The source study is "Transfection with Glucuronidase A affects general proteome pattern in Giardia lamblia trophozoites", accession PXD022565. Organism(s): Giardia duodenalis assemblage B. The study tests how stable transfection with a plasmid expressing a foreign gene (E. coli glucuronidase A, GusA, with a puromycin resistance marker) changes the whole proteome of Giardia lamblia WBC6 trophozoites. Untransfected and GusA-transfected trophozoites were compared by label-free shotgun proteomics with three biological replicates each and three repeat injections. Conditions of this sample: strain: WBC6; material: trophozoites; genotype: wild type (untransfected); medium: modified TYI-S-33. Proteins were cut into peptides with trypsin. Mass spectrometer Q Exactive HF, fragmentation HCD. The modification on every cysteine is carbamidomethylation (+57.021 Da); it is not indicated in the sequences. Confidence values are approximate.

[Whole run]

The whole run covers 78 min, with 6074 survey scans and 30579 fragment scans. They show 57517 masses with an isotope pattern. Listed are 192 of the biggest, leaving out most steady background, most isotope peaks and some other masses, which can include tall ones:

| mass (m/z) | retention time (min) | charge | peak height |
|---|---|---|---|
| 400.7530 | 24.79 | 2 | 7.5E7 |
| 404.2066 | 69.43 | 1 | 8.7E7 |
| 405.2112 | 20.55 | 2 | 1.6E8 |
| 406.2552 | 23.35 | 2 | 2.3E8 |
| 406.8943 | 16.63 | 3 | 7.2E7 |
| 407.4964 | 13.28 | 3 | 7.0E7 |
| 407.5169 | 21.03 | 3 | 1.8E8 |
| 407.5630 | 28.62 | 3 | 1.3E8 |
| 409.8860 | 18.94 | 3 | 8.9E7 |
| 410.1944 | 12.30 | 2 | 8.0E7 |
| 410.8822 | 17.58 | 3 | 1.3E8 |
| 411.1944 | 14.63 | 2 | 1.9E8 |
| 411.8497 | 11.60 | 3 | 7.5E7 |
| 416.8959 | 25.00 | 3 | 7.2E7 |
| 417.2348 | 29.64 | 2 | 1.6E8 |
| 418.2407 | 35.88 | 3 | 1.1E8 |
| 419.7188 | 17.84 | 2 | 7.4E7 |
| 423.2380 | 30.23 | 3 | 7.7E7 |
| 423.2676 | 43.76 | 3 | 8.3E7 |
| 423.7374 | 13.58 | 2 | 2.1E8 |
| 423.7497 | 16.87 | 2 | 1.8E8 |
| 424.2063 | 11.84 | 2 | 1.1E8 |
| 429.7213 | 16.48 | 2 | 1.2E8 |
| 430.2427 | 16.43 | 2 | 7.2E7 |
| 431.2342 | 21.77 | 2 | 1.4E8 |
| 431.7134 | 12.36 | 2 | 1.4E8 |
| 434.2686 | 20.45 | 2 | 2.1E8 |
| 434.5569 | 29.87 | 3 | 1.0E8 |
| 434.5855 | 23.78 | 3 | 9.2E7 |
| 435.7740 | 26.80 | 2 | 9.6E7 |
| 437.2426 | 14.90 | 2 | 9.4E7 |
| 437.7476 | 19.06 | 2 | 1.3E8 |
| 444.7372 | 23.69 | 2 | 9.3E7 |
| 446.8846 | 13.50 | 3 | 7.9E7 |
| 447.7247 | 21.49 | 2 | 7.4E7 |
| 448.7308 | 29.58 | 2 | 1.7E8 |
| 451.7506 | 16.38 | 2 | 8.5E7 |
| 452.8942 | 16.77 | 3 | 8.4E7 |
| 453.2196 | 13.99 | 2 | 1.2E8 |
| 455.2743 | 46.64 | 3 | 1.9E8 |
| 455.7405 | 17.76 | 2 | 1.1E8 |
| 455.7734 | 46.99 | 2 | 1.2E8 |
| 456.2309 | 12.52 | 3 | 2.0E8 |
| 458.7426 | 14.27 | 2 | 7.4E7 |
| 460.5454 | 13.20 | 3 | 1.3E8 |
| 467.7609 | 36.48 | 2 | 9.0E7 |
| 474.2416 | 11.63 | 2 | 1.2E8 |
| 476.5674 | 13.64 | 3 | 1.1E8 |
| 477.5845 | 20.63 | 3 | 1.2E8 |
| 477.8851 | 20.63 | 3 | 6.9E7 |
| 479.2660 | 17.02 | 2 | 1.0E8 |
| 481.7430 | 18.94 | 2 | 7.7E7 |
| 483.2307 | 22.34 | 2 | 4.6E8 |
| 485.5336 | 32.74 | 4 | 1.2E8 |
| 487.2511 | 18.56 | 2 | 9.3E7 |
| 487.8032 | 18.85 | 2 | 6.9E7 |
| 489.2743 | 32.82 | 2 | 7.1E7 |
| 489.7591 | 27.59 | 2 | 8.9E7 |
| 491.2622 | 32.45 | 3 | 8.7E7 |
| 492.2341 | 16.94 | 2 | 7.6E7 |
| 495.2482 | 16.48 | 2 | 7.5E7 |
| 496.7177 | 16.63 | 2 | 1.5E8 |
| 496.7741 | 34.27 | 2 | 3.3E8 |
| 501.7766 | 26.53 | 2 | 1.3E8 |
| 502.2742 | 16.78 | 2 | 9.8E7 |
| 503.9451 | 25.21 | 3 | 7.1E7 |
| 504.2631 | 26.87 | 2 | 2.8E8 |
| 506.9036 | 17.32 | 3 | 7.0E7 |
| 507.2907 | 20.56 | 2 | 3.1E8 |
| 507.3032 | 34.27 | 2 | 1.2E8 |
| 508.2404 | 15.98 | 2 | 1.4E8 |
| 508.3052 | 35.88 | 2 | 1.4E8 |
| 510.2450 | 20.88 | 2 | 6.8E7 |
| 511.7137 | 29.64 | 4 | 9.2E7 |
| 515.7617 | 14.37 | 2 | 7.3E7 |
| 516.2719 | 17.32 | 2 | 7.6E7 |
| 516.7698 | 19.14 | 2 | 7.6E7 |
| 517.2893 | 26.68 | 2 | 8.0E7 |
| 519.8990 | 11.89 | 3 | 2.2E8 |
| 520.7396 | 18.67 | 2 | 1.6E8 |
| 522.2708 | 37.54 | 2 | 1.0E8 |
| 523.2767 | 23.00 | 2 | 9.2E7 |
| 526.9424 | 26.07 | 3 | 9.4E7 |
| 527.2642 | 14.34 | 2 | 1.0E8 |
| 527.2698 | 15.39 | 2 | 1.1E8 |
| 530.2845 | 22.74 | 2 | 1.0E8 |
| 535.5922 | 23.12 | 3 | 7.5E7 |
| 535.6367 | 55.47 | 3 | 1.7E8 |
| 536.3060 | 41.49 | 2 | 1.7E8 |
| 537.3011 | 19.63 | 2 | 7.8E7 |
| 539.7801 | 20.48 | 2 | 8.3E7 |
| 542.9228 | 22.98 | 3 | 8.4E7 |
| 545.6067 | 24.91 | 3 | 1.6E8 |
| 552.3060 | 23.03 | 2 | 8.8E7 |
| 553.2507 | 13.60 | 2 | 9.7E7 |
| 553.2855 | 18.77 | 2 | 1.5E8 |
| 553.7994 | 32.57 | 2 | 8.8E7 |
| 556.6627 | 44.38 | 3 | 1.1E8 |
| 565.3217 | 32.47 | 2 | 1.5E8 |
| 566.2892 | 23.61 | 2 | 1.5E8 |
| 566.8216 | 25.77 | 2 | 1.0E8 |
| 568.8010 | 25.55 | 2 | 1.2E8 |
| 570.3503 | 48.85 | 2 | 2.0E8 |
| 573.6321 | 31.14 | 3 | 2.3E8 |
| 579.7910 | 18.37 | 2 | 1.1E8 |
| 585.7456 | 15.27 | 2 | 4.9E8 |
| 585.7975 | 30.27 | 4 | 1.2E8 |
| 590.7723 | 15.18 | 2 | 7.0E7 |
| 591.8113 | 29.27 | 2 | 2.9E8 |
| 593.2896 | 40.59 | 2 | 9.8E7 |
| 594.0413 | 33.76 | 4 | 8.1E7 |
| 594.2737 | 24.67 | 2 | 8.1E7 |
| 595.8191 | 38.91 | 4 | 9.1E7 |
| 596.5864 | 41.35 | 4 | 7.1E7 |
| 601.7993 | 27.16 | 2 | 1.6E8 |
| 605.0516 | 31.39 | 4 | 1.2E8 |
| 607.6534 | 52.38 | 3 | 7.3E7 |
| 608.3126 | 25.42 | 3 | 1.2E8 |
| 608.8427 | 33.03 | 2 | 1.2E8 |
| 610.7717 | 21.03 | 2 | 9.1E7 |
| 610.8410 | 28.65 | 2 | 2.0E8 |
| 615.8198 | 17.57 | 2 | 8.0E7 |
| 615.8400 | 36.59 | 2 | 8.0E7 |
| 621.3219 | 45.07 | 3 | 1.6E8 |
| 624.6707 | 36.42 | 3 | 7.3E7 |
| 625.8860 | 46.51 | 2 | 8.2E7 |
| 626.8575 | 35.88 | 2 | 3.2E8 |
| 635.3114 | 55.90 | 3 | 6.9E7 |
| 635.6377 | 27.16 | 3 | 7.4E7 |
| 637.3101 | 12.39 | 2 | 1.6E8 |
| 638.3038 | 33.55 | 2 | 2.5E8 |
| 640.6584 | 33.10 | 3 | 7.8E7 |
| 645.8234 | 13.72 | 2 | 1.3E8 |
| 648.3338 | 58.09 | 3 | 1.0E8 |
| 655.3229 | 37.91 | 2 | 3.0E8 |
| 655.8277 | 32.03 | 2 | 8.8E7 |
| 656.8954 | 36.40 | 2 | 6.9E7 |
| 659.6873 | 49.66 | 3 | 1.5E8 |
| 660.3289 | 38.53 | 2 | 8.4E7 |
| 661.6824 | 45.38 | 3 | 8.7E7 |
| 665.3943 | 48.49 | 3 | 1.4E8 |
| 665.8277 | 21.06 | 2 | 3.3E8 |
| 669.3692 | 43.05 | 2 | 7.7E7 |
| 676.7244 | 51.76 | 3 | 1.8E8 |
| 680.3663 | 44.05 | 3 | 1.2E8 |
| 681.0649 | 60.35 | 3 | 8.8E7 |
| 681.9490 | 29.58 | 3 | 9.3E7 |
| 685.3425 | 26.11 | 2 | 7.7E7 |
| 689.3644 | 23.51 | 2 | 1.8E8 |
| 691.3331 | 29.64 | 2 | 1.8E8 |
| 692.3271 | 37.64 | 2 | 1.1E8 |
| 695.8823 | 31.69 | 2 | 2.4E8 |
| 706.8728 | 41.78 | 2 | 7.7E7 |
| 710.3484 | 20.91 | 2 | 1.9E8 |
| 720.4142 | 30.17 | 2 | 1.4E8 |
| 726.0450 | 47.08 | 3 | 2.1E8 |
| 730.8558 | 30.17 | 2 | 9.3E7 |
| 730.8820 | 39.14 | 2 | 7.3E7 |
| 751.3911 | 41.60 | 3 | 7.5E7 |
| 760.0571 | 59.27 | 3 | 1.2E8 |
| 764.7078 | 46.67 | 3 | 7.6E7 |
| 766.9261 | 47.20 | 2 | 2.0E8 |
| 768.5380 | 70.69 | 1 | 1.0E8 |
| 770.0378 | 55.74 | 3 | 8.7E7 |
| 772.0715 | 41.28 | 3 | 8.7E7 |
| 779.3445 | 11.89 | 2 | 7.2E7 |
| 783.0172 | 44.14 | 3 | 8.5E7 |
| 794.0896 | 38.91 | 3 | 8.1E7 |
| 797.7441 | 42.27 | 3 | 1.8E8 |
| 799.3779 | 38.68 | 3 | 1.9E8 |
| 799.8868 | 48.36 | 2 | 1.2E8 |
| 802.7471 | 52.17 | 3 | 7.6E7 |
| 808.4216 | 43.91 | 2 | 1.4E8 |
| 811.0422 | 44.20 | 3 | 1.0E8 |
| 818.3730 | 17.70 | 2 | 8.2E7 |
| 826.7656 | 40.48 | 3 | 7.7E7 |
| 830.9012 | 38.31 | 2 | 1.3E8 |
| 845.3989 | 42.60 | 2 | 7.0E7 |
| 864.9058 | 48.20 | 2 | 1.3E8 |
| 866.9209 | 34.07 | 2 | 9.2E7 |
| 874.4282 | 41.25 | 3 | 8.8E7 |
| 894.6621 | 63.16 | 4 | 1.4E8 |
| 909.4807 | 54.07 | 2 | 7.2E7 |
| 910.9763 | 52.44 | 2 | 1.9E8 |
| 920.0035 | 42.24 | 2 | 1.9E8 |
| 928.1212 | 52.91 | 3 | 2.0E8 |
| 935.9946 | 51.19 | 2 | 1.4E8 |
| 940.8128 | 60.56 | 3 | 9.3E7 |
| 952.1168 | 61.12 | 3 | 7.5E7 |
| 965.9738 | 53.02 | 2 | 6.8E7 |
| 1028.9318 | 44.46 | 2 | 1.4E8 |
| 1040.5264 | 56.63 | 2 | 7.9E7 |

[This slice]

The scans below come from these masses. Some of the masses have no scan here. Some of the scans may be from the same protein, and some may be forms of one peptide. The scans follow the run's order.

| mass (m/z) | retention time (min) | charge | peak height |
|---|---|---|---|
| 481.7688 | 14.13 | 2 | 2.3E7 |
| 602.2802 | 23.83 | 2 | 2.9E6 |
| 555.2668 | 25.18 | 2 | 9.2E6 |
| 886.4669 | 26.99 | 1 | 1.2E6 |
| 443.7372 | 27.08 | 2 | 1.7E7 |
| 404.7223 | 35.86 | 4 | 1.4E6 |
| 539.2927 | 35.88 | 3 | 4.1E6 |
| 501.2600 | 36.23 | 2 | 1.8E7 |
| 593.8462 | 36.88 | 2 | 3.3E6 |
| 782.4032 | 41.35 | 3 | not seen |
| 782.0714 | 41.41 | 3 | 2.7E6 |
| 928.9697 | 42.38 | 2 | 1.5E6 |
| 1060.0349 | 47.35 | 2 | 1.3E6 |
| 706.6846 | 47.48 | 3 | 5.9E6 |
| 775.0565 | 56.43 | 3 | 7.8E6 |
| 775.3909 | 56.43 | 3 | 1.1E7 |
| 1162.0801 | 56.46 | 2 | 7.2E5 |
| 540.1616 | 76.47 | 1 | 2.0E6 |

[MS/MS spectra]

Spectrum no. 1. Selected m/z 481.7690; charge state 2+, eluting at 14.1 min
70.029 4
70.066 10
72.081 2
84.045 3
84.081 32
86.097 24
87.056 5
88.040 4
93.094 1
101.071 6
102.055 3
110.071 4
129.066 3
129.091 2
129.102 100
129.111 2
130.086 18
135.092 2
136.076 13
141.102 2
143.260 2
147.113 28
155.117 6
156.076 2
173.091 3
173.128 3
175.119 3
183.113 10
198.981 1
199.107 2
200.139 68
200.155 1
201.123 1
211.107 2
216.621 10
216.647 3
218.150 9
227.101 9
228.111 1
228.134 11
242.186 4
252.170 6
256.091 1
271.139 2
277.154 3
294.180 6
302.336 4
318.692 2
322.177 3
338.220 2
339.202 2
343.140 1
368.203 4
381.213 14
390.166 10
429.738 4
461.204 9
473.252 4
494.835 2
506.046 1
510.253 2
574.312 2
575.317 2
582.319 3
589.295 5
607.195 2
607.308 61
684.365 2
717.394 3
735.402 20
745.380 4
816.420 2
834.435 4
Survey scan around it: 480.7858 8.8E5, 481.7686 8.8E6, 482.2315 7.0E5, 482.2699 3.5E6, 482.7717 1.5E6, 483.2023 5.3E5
Peptide candidates:
1. NLKPEYAK	0.99
Interpreted peaks: y1 147.113, y2 218.150, y3 381.213, y4 510.253, y5 607.308, y6 735.402, y6++ 368.203, b2 228.134, b5 582.319, b6 745.380, b7 816.420, y1-H2O 129.102, y1-NH3 130.086, y2-NH3 201.123, y5-H2O 589.295, y6-H2O 717.394, b2-NH3 211.107, b3-H2O 338.220, b3-NH3 339.202, a1 87.056, a2 200.139, prec-NH3++ 473.252, internal PE-CO 199.107, internal PE 227.101, internal LK 242.186, internal PEY 390.166, internal PEYA 461.204, P immonium 70.066, E-H2O immonium 84.045, K-NH3 immonium 84.081, L/I immonium 86.097, E immonium 102.055, Y immonium 136.076

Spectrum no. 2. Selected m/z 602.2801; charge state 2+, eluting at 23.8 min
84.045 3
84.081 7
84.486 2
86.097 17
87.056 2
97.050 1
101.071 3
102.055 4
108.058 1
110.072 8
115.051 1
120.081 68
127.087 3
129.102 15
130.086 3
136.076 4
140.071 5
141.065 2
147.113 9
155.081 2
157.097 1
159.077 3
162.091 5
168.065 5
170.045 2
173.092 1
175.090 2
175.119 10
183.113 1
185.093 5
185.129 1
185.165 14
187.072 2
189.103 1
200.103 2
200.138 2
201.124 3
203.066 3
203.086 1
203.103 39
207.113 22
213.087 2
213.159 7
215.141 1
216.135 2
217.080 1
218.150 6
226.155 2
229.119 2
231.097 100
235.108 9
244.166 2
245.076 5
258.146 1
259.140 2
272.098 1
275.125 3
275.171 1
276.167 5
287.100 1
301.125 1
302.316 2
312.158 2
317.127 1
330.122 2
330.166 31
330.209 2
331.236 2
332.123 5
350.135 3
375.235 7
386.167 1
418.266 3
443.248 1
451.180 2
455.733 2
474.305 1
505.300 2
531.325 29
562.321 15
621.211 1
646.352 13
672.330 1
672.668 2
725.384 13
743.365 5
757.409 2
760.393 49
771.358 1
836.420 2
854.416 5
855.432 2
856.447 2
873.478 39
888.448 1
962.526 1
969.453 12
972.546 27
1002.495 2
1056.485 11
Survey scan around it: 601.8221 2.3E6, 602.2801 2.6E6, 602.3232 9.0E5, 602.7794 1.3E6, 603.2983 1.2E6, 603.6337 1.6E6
Peptide candidates:
1. FSDEYGSSIAK	0.99
Interpreted peaks: y1 147.113, y2 218.150, y3 331.236, y4 418.266, y5 505.300, y6 562.321, y7 725.384, y9 969.453, y10 1056.485, b2 235.108, b3 350.135, y1-H2O 129.102, y1-NH3 130.086, y2-H2O 200.138, y2-NH3 201.124, y8-H2O 836.420, b3-H2O 332.123, a2 207.113, E-H2O immonium 84.045, K-NH3 immonium 84.081, L/I immonium 86.097, E immonium 102.055, F immonium 120.081, Y immonium 136.076
Looks chimeric with: TEVINDGVVTR, 2+, precursor 601.82. Ions: y1 175.119, b2 231.097, y2 276.167, b3 330.166, y3 375.235, b4 443.248, y4 474.305, y5 531.325, y6 646.352, y7 760.393, y8 873.478, y9 972.546

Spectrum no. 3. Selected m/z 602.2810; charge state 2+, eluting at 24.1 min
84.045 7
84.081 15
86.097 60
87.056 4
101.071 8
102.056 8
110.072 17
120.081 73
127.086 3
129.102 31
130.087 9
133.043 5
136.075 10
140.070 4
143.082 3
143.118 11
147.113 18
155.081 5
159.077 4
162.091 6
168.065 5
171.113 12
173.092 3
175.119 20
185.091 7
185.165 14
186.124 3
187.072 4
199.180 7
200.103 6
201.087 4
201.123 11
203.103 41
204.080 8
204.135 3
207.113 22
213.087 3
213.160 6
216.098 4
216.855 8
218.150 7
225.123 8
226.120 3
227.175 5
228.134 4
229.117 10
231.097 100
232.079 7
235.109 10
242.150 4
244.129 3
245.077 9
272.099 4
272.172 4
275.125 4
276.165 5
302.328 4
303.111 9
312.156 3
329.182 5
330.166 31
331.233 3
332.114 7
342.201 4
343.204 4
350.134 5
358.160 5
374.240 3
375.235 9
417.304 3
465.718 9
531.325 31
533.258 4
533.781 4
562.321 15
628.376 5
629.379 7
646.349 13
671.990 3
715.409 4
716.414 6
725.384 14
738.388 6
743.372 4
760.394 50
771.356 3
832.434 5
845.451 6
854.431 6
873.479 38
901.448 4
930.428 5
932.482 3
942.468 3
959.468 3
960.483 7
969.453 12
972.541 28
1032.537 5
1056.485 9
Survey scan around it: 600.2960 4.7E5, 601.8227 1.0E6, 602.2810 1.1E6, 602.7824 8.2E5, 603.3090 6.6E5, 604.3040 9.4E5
The same precursor as scan 2 and at about the same time. Recurring here: that scan's b3, y1, y2, y3, y6, y7, y9 and y10.
Peptide candidates:
1. FSDEYGSSIAK	0.99
Interpreted peaks: y1 147.113, y2 218.150, y3 331.233, y6 562.321, y7 725.384, y8 854.431, y9 969.453, y10 1056.485, b2 235.109, b3 350.134, y1-H2O 129.102, y1-NH3 130.087, y2-NH3 201.123, a2 207.113, E-H2O immonium 84.045, K-NH3 immonium 84.081, L/I immonium 86.097, E immonium 102.056, F immonium 120.081, Y immonium 136.075
Looks chimeric with: TEVINDGVVTR, 2+, precursor 601.82. Ions: y1 175.119, b2 231.097, y2 276.165, b3 330.166, y3 375.235, y5 531.325, y6 646.349, y7 760.394, y8 873.479, y9 972.541

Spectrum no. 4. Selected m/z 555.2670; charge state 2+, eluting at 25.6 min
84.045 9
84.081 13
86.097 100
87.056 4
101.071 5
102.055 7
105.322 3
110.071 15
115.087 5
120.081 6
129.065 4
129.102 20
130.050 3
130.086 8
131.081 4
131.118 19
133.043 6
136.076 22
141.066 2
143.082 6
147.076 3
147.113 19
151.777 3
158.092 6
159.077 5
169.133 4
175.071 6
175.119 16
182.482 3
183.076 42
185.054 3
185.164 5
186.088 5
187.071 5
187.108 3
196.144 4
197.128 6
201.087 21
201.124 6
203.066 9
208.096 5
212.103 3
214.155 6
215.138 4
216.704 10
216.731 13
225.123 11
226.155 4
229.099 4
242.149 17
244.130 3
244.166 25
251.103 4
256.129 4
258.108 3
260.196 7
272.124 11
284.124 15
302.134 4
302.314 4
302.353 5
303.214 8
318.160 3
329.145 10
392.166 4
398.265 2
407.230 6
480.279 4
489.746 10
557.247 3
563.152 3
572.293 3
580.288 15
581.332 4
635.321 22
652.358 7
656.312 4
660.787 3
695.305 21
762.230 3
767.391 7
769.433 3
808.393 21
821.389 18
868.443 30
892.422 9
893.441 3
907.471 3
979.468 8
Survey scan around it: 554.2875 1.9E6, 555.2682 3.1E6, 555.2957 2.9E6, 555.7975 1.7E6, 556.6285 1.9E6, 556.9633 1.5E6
Peptide candidates:
1. DSVLDYNGAR	0.99
Interpreted peaks: y1 175.119, y5 580.288, y6 695.305, y7 808.393, y8 907.471, b2 203.066, b3 302.134, y1-NH3 158.092, b2-H2O 185.054, b3-H2O 284.124, a2 175.071, L/I immonium 86.097, N immonium 87.056, Y immonium 136.076
Looks chimeric with: IQTDATGYLK, 2+, precursor 555.29. Ions: y1 147.113, b2 242.149, y2 260.196, y4 480.279, y5 581.332, y7 767.391, y8 868.443

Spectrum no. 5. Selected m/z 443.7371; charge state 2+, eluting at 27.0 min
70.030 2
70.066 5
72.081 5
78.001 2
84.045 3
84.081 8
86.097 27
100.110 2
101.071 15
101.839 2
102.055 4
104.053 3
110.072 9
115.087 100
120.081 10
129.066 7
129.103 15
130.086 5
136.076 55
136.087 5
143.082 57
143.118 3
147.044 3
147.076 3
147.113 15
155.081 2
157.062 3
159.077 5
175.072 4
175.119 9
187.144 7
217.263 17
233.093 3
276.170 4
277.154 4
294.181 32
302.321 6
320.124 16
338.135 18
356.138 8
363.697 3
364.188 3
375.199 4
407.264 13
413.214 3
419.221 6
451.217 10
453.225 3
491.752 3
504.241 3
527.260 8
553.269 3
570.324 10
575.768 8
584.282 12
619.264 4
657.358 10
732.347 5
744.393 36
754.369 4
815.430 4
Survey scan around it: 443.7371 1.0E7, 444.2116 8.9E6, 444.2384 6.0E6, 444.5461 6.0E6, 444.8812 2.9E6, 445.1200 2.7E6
Peptide candidates:
1. AASSYLFK	0.99
Interpreted peaks: y1 147.113, y2 294.181, y3 407.264, y4 570.324, y5 657.358, y6 744.393, y7 815.430, b2 143.082, y1-H2O 129.103, y1-NH3 130.086, y2-H2O 276.170, y2-NH3 277.154, y6-H2O++ 363.697, y6-NH3++ 364.188, a2 115.087, internal SS-CO 147.076, internal SS-H2O 157.062, internal AS 159.077, internal SS 175.072, internal SSY-H2O 320.124, internal SSY 338.135, internal SSYL 451.217, K-NH3 immonium 84.081, L/I immonium 86.097, F immonium 120.081, Y immonium 136.076

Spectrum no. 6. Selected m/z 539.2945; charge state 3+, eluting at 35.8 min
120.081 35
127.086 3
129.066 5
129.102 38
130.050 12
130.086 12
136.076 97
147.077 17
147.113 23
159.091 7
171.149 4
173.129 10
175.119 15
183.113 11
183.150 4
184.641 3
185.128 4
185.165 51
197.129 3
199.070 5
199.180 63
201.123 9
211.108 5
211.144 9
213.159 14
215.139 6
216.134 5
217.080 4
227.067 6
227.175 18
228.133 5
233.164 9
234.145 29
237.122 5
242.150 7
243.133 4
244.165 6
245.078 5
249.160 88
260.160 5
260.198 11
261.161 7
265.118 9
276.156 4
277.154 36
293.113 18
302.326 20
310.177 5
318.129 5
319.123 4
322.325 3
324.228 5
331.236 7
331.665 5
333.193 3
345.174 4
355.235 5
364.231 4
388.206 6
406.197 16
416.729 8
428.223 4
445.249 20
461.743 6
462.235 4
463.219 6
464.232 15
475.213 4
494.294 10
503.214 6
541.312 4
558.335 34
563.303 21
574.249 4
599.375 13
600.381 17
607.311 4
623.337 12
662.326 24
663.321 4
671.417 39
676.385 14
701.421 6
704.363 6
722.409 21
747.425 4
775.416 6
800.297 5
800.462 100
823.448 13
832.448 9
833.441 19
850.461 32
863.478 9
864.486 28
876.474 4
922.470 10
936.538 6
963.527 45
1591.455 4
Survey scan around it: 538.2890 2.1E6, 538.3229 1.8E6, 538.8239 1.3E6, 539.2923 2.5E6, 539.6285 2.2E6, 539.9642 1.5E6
Peptide candidates:
1. EDGKLHLFIVTESK	0.99
Interpreted peaks: y1 147.113, y2 234.145, y4 464.232, y5 563.303, y6 676.385, y7 823.448, y8 936.538, b2 245.078, y1-H2O 129.102, y1-NH3 130.086, y2-H2O 216.134, y3-H2O 345.174, b2-H2O 227.067, b6-H2O 662.326, b6-H2O++ 331.665, b7-H2O 775.416, b7-H2O++ 388.206, b8-H2O 922.470, b8-H2O++ 461.743, b8-NH3++ 462.235, a2 217.080, F immonium 120.081
Looks chimeric with: IYEILNGVR, 2+, precursor 538.81. Ions: y1 175.119, b2 277.154, b3 406.197, y4 445.249, y5 558.335, y6 671.417, y7 800.462, y8 963.527

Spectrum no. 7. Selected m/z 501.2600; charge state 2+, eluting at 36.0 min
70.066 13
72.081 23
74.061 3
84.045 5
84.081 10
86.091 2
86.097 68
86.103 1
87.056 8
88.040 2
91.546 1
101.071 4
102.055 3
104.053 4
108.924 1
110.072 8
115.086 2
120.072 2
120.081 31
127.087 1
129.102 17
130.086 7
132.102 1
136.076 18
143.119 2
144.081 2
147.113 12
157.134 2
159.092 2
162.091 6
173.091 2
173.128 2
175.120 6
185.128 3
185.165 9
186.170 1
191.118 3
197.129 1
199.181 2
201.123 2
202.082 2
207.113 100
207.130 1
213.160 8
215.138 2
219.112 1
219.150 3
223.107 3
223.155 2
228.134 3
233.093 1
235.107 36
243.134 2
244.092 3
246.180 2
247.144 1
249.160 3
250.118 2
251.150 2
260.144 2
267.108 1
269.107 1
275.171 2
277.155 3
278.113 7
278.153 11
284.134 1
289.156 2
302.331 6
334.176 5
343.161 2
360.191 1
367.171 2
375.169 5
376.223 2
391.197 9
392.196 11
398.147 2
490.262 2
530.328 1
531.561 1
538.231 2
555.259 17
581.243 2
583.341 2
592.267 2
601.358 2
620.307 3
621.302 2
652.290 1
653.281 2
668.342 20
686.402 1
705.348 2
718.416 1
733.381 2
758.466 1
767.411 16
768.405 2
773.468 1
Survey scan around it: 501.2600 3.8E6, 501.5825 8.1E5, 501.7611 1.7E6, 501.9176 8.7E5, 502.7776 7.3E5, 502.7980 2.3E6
Peptide candidates:
1. SFVLYNMK	0.99
Interpreted peaks: y1 147.113, y2 278.153, y3 392.196, y4 555.259, y5 668.342, y6 767.411, b2 235.107, b3 334.176, y1-H2O 129.102, y1-NH3 130.086, y2-H2O 260.144, y3-NH3 375.169, y4-NH3 538.231, a2 207.113, internal VL-CO 185.165, internal VL 213.160, internal FV-CO 219.150, internal FV 247.144, internal LY-CO 249.160, internal YN-CO 250.118, internal LY 277.155, internal YN 278.113, internal VLY 376.223, internal LYN 391.197, internal VLYN 490.262, V immonium 72.081, K-NH3 immonium 84.081, L/I immonium 86.097, N immonium 87.056, M immonium 104.053, F immonium 120.081, Y immonium 136.076, internal VL-CO isotope 186.170

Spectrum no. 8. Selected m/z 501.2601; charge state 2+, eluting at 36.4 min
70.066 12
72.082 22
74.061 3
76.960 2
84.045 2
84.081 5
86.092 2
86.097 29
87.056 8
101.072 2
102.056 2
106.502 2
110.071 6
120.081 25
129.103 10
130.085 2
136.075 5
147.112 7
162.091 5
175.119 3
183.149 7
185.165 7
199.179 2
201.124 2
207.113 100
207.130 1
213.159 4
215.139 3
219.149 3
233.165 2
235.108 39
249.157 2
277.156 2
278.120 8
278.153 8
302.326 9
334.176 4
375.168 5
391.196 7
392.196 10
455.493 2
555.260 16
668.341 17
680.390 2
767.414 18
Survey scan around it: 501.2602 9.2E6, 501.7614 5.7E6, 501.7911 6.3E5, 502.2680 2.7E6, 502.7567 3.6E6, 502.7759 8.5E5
Same precursor as scan 7 and at about the same time. The peaks in common include that scan's b2, b3, y1, y2, y3, y4, y5 and y6.
Peptide candidates:
1. SFVLYNMK	0.99
Interpreted peaks: y1 147.112, y2 278.153, y3 392.196, y4 555.260, y5 668.341, y6 767.414, b2 235.108, b3 334.176, y1-H2O 129.103, y1-NH3 130.085, y3-NH3 375.168, a2 207.113, internal VL-CO 185.165, internal VL 213.159, internal LY-CO 249.157, internal LY 277.156, internal LYN 391.196, V immonium 72.082, K-NH3 immonium 84.081, L/I immonium 86.097, N immonium 87.056, F immonium 120.081, Y immonium 136.075

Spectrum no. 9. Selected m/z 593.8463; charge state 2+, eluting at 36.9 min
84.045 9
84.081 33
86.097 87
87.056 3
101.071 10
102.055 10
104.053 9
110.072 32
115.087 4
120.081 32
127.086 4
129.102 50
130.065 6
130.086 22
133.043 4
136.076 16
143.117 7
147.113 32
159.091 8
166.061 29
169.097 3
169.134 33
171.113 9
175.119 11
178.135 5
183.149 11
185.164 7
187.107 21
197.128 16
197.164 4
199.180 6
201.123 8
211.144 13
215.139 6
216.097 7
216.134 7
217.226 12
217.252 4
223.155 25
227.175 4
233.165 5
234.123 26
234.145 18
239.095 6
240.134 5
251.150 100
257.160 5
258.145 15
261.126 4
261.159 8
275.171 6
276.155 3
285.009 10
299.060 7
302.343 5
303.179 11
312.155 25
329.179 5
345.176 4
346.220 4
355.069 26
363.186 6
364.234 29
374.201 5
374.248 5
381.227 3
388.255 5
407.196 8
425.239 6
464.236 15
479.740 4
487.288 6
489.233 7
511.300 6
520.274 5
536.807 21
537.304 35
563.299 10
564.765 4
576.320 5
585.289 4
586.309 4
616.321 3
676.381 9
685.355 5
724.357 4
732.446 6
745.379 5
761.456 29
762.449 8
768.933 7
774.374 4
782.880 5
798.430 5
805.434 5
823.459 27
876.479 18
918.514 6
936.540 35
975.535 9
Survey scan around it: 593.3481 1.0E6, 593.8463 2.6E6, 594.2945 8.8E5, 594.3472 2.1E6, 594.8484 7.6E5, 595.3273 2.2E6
Relative to scan 6, this peptide measures about 429.18 Da lighter. Shared peaks include that scan's y1, y2, y4, y5, y6, y7 and y8.
Peptide candidates:
1. LHLFIVTESK	0.99
Interpreted peaks: y1 147.113, y2 234.145, y3 363.186, y4 464.236, y5 563.299, y6 676.381, y7 823.459, y8 936.540, y9++ 537.304, b2 251.150, b3 364.234, b4 511.300, y1-H2O 129.102, y1-NH3 130.086, y2-H2O 216.134, y3-H2O 345.176, y7-H2O 805.434, y8-H2O 918.514, b3-H2O 346.220, a2 223.155, internal VT 201.123, internal LF-CO 233.165, internal LF 261.159, E-H2O immonium 84.045, K-NH3 immonium 84.081, L/I immonium 86.097, E immonium 102.055, H immonium 110.072, F immonium 120.081

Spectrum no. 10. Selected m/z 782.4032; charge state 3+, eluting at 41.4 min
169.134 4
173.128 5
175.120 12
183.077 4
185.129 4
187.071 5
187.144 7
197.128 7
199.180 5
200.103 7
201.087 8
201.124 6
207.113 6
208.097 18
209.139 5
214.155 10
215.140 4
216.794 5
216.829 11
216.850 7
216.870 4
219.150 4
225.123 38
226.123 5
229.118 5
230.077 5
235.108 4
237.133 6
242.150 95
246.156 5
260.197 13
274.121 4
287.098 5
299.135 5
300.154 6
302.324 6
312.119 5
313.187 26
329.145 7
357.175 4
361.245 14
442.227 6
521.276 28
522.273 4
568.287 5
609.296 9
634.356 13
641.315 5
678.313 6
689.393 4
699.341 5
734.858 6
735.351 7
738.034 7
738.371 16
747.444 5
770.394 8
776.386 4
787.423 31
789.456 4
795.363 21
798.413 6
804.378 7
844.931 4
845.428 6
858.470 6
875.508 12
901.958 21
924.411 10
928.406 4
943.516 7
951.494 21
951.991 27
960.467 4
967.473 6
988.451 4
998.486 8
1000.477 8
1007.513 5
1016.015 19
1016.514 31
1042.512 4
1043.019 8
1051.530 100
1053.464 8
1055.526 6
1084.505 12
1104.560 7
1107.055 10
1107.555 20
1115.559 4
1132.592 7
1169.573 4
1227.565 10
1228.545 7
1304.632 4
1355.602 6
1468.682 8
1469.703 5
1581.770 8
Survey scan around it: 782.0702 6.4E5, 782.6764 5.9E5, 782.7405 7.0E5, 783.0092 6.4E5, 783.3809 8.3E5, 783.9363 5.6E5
Peptide candidates:
1. LQAEVNDLRAENDQLLCTLK with an M+2 precursor	0.99
Interpreted peaks: y2 260.197, y3 361.245, y4 521.276, y5 634.356, y6 747.444, y7 875.508, y9 1104.560, y11 1304.632, y13++ 787.423, y14++ 844.931, y15++ 901.958, y16++ 951.494, y17++ 1016.015, y18++ 1051.530, y19++ 1115.559, b2 242.150, b3 313.187, b4 442.227, b13 1468.682, b13++ 734.858, b18++ 1042.512, y7-NH3 858.470, y17-NH3++ 1007.513, y18-NH3++ 1043.019, y19-NH3++ 1107.055, b2-NH3 225.123, a2 214.155, internal AE-H2O 183.077, internal TL-CO 187.144, internal TL-H2O 197.128, internal QA 200.103, internal AE 201.087, internal EV-CO 201.124, internal TL 215.140, internal EV 229.118, internal ND 230.077, internal LC 274.121, internal AEV 300.154, internal QAE 329.145, internal DQL 357.175, y14++ isotope 845.428, y16++ isotope 951.991, y17++ isotope 1016.514, y19-NH3++ isotope 1107.555

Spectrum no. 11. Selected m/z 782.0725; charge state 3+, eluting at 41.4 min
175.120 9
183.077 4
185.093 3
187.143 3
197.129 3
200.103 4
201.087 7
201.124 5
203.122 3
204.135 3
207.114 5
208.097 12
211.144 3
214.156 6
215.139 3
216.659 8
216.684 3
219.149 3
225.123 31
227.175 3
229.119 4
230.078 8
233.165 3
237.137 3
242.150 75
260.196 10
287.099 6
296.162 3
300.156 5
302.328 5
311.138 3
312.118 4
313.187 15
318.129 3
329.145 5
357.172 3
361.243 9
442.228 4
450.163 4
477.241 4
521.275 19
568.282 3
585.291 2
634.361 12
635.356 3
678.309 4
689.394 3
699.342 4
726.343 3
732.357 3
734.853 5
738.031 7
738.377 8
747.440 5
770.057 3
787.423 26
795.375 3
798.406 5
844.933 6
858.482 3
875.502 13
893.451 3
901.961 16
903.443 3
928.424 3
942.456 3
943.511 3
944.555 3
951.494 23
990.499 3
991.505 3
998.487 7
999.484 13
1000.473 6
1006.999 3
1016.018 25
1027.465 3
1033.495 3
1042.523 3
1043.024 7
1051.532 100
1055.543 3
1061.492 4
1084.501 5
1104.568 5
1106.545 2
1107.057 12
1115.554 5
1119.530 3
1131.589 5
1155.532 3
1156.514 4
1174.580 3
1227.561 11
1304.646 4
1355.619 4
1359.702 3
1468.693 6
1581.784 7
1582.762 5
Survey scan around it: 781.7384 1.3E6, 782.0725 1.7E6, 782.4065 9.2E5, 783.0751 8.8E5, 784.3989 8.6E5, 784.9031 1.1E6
Peptide candidates:
1. LQAEVNDLRAENDQLLCTLK with an M+1 precursor	0.99
Interpreted peaks: y2 260.196, y3 361.243, y4 521.275, y5 634.361, y6 747.440, y7 875.502, y9 1104.568, y11 1304.646, y13++ 787.423, y14++ 844.933, y15++ 901.961, y16++ 951.494, y17++ 1016.018, y18++ 1051.532, y19++ 1115.554, b2 242.150, b3 313.187, b4 442.228, b13 1468.693, b13++ 734.853, b18++ 1042.523, y7-NH3 858.482, y15-NH3++ 893.451, y17-H2O++ 1006.999, y18-NH3++ 1043.024, y19-H2O++ 1106.545, y19-NH3++ 1107.057, b2-NH3 225.123, b3-NH3 296.162, b13-NH3++ 726.343, b16-NH3++ 903.443, b18-H2O++ 1033.495, a2 214.156, internal AE-H2O 183.077, internal TL-CO 187.143, internal TL-H2O 197.129, internal QA 200.103, internal AE 201.087, internal EV-CO 201.124, internal TL 215.139, internal LL 227.175, internal EV 229.119, internal ND 230.078, internal AEV 300.156, internal QAE 329.145

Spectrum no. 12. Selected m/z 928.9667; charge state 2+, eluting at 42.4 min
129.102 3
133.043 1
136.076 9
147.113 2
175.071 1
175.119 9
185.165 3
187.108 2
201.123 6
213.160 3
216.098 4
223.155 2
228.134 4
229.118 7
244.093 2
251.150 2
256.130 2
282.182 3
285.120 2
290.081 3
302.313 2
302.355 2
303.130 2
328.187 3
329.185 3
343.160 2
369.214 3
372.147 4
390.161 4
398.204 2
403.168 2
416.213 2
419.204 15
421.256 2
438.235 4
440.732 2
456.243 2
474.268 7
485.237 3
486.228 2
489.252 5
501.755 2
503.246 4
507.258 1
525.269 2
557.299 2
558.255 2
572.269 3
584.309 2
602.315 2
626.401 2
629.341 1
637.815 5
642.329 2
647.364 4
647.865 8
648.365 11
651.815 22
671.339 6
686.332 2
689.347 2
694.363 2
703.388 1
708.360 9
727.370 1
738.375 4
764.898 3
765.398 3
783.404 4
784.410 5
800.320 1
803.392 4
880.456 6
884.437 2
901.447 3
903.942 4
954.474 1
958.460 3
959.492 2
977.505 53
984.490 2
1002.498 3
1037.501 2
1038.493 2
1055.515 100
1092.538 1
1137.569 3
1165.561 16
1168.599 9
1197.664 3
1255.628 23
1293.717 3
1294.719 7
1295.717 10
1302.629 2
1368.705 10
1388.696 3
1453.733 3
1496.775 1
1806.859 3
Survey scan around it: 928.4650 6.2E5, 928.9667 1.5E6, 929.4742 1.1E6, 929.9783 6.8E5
Peptide candidates:
1. VSSSQLSIPGYSTEFVR	0.90
Interpreted peaks: y1 175.119, y3 421.256, y6 738.375, y7 901.447, y8 958.460, y9 1055.515, y10 1168.599, y11 1255.628, y12 1368.705, y13 1496.775, b2 187.108, b6 602.315, b7 689.347, y9-H2O 1037.501, y9-NH3 1038.493, y14-H2O++ 783.404, b3-H2O 256.130, b4-H2O 343.160, b6-H2O 584.309, b7-H2O 671.339, internal SSQ-H2O 285.120, internal SSQ 303.130, internal SSSQ 390.161, internal SSQL 416.213, Y immonium 136.076

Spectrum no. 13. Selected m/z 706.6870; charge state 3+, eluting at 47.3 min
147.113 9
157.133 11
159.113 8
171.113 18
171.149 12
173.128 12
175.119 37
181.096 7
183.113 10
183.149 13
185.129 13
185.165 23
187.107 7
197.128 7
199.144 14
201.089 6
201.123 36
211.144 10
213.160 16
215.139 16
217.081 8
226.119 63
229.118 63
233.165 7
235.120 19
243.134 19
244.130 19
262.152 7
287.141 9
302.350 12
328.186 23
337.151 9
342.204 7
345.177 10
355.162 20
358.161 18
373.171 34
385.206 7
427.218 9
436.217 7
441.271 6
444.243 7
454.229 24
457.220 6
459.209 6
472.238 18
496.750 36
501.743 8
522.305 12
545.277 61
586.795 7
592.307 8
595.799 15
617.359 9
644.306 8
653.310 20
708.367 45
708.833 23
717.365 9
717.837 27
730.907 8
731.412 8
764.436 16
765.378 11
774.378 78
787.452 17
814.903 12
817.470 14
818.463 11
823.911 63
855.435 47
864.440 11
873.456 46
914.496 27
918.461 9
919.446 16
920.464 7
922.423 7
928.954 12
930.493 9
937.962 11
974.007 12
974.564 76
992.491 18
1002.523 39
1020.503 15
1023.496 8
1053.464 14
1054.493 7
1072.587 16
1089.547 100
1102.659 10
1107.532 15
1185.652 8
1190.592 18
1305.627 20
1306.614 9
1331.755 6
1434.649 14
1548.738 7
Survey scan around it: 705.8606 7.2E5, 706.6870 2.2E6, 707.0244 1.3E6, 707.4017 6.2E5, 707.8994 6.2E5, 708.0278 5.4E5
Peptide candidates:
1. GSVEVVLEDTPHFGETVFR	0.99
Interpreted peaks: y1 175.119, y4 522.305, y6 708.367, y7 855.435, y8 992.491, y8++ 496.750, y9 1089.547, y9++ 545.277, y10 1190.592, y10++ 595.799, y11 1305.627, y11++ 653.310, y12 1434.649, y12++ 717.837, y13++ 774.378, y14++ 823.911, y15++ 873.456, y16++ 937.962, b3 244.130, b4 373.171, b5 472.238, y10-H2O++ 586.795, y11-H2O++ 644.306, y12-H2O++ 708.833, y13-H2O++ 765.378, y14-H2O++ 814.903, y15-H2O++ 864.440, y16-H2O++ 928.954, b3-H2O 226.119, b4-H2O 355.162, b5-H2O 454.229, a4 345.177, a5 444.243, internal SV-CO 159.113, internal VV-CO 171.149, internal TV-CO 173.128, internal TV-H2O 183.113, internal VL-CO 185.165, internal SV 187.107, internal VV 199.144, internal TV 201.123, internal VL 213.160, internal LE-CO 215.139, internal DT 217.081, internal VE 229.118, internal PH 235.120, internal LE 243.134, internal VEV 328.186, internal VLE 342.204, internal LED 358.161, internal EVVL 441.271, internal LEDT 459.209

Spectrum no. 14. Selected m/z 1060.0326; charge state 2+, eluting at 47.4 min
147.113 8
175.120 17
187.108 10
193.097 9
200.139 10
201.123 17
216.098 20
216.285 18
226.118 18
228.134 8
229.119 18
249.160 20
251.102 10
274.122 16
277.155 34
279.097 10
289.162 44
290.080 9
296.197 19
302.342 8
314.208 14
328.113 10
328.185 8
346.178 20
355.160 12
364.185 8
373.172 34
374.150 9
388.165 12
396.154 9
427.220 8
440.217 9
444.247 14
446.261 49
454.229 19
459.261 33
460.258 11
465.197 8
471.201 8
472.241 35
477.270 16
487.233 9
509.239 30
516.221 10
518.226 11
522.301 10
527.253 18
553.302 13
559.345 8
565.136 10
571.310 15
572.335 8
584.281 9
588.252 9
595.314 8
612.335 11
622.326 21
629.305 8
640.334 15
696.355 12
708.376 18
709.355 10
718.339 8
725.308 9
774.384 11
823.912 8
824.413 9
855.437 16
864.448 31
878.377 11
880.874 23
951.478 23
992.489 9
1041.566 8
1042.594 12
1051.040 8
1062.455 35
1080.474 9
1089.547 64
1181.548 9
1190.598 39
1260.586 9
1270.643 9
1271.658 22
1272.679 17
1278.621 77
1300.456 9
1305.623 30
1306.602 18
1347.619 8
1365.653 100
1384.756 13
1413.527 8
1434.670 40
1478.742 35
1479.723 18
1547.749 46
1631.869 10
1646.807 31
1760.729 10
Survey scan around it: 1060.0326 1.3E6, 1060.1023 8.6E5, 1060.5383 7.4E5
Peptide candidates:
1. GSVEVVLEDTPHFGETVFR with an M+1 precursor	0.99
Interpreted peaks: y1 175.120, y4 522.301, y6 708.376, y7 855.437, y8 992.489, y9 1089.547, y10 1190.598, y11 1305.623, y12 1434.670, y13 1547.749, y13++ 774.384, y14 1646.807, y14++ 823.912, b4 373.172, b5 472.241, b6 571.310, y15-H2O++ 864.448, b3-H2O 226.118, b4-H2O 355.160, b5-H2O 454.229, b6-H2O 553.302, a5 444.247, internal VEV 328.185, internal HFGE 471.201, y14++ isotope 824.413

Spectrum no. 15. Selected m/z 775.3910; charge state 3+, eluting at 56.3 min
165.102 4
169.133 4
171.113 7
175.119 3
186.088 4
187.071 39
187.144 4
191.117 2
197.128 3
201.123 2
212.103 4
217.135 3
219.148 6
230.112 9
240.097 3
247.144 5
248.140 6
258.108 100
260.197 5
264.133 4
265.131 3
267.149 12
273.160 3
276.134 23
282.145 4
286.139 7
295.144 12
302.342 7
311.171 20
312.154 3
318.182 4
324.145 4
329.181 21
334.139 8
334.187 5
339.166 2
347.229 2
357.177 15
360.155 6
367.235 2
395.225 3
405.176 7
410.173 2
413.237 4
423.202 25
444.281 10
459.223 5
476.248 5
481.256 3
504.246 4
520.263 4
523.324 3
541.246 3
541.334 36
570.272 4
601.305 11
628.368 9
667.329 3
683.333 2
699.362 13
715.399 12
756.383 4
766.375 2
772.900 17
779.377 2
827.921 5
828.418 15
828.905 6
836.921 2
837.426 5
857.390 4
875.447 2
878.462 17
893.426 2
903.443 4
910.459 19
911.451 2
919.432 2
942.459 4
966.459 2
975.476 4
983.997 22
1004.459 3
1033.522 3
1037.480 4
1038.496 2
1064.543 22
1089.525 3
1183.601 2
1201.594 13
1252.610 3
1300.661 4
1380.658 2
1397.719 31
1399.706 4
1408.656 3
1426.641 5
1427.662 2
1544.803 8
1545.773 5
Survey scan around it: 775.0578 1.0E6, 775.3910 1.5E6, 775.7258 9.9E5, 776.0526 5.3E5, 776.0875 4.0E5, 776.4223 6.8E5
Peptide candidates:
1. ADAVFFQFPVHWYSSPPSLK with an M+1 precursor	0.99
Interpreted peaks: y2 260.197, y3 347.229, y4 444.281, y5 541.334, y6 628.368, y7 715.399, y8 878.462, y9 1064.543, y10 1201.594, y10++ 601.305, y11 1300.661, y12 1397.719, y12++ 699.362, y13 1544.803, y13++ 772.900, y14++ 836.921, y15++ 910.459, y16++ 983.997, y17++ 1033.522, b2 187.071, b3 258.108, b4 357.177, b5 504.246, b7 779.377, y5-H2O 523.324, y10-H2O 1183.601, y14-H2O++ 827.921, y14-NH3++ 828.418, y16-NH3++ 975.476, b3-H2O 240.097, b4-H2O 339.166, a3 230.112, a4 329.181, a5 476.248, internal PV-CO 169.133, internal AV 171.113, internal PV 197.128, internal SL 201.123, internal VF-CO 219.148, internal VF 247.144, internal FQ-CO 248.140, internal SPP-H2O 264.133, internal FF-CO 267.149, internal FQ 276.134, internal SPP 282.145, internal DAV 286.139, internal FF 295.144, internal AVF 318.182, internal HW 324.145, internal PVH 334.187, internal FFQ 423.202, internal FPVH 481.256, internal PVHW 520.263, internal FFQF 570.272, internal PVHWY 683.333, y14++ isotope 837.426

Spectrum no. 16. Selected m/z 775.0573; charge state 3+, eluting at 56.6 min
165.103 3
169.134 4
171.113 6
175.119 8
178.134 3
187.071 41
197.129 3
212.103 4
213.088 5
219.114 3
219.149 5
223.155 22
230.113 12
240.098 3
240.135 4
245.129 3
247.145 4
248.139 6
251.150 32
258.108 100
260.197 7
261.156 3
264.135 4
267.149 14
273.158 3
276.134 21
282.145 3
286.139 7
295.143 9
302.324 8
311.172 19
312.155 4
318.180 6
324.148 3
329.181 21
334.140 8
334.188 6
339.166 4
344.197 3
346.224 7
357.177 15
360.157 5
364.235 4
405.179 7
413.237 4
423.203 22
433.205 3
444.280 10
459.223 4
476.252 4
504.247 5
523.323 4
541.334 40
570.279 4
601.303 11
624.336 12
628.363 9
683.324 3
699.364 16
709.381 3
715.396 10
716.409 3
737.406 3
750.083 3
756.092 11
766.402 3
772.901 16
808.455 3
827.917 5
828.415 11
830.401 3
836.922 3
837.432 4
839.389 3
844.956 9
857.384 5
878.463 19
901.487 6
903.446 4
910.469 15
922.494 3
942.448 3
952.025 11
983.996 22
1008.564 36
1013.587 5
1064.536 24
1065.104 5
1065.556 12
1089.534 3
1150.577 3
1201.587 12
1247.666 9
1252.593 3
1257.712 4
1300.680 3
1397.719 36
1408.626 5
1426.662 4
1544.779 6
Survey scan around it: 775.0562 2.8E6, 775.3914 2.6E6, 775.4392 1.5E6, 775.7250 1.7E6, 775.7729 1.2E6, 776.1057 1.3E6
Peptide candidates:
1. ADAVFFQFPVHWYSSPPSLK	0.99
Interpreted peaks: y2 260.197, y4 444.280, y5 541.334, y6 628.363, y7 715.396, y8 878.463, y9 1064.536, y10 1201.587, y10++ 601.303, y11 1300.680, y12 1397.719, y12++ 699.364, y13 1544.779, y13++ 772.901, y14++ 836.922, y15++ 910.469, y16++ 983.996, b2 187.071, b3 258.108, b4 357.177, b5 504.247, y5-H2O 523.323, y14-H2O++ 827.917, y14-NH3++ 828.415, b3-H2O 240.098, b4-H2O 339.166, b14-H2O++ 839.389, a3 230.113, a4 329.181, a5 476.252, internal PV-CO 169.134, internal AV 171.113, internal PV 197.129, internal VF-CO 219.149, internal FP 245.129, internal VF 247.145, internal FQ-CO 248.139, internal SPP-H2O 264.135, internal FF-CO 267.149, internal FQ 276.134, internal SPP 282.145, internal DAV 286.139, internal FF 295.143, internal AVF 318.180, internal HW 324.148, internal PVH 334.188, internal FPV 344.197, internal FFQ 423.203, internal DAVF 433.205

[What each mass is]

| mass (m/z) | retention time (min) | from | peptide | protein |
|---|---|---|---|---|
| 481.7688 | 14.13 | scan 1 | NLKPEYAK | Protein disulfide isomerase PDI1 (A0A132NQF6) |
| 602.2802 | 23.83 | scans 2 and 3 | FSDEYGSSIAK | - |
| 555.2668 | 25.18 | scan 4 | DSVLDYNGAR | Protein disulfide isomerase PDI1 (A0A132NQF6) |
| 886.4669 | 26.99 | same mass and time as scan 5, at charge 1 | AASSYLFK | Protein disulfide isomerase PDI1 (A0A132NQF6) |
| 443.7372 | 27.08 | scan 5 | AASSYLFK | Protein disulfide isomerase PDI1 (A0A132NQF6) |
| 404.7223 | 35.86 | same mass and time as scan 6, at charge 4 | EDGKLHLFIVTESK | Protein disulfide isomerase PDI1 (A0A132NQF6) |
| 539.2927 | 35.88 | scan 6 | EDGKLHLFIVTESK | Protein disulfide isomerase PDI1 (A0A132NQF6) |
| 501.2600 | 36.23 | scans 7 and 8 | SFVLYNMK | Protein disulfide isomerase PDI1 (A0A132NQF6) |
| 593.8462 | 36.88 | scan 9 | LHLFIVTESK | Protein disulfide isomerase PDI1 (A0A132NQF6) |
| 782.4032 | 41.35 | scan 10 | LQAEVNDLRAENDQLLCTLK with an M+2 precursor | - |
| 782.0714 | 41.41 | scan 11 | LQAEVNDLRAENDQLLCTLK with an M+1 precursor | - |
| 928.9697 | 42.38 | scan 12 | VSSSQLSIPGYSTEFVR | - |
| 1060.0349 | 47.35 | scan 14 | GSVEVVLEDTPHFGETVFR with an M+1 precursor | - |
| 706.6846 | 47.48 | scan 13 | GSVEVVLEDTPHFGETVFR | - |
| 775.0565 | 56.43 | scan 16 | ADAVFFQFPVHWYSSPPSLK | - |
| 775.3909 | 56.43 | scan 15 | ADAVFFQFPVHWYSSPPSLK with an M+1 precursor | - |
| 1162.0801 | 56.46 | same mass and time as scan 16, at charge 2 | ADAVFFQFPVHWYSSPPSLK | - |
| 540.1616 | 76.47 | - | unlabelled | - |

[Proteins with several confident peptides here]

- Scans 1, 4, 5, 6, 7, 8 and 9: 6 peptides of Protein disulfide isomerase PDI1 (QR46_3714, A0A132NQF6). These scans cover residues 46-53, 99-108, 115-122 and 143-164 of its 234 residues.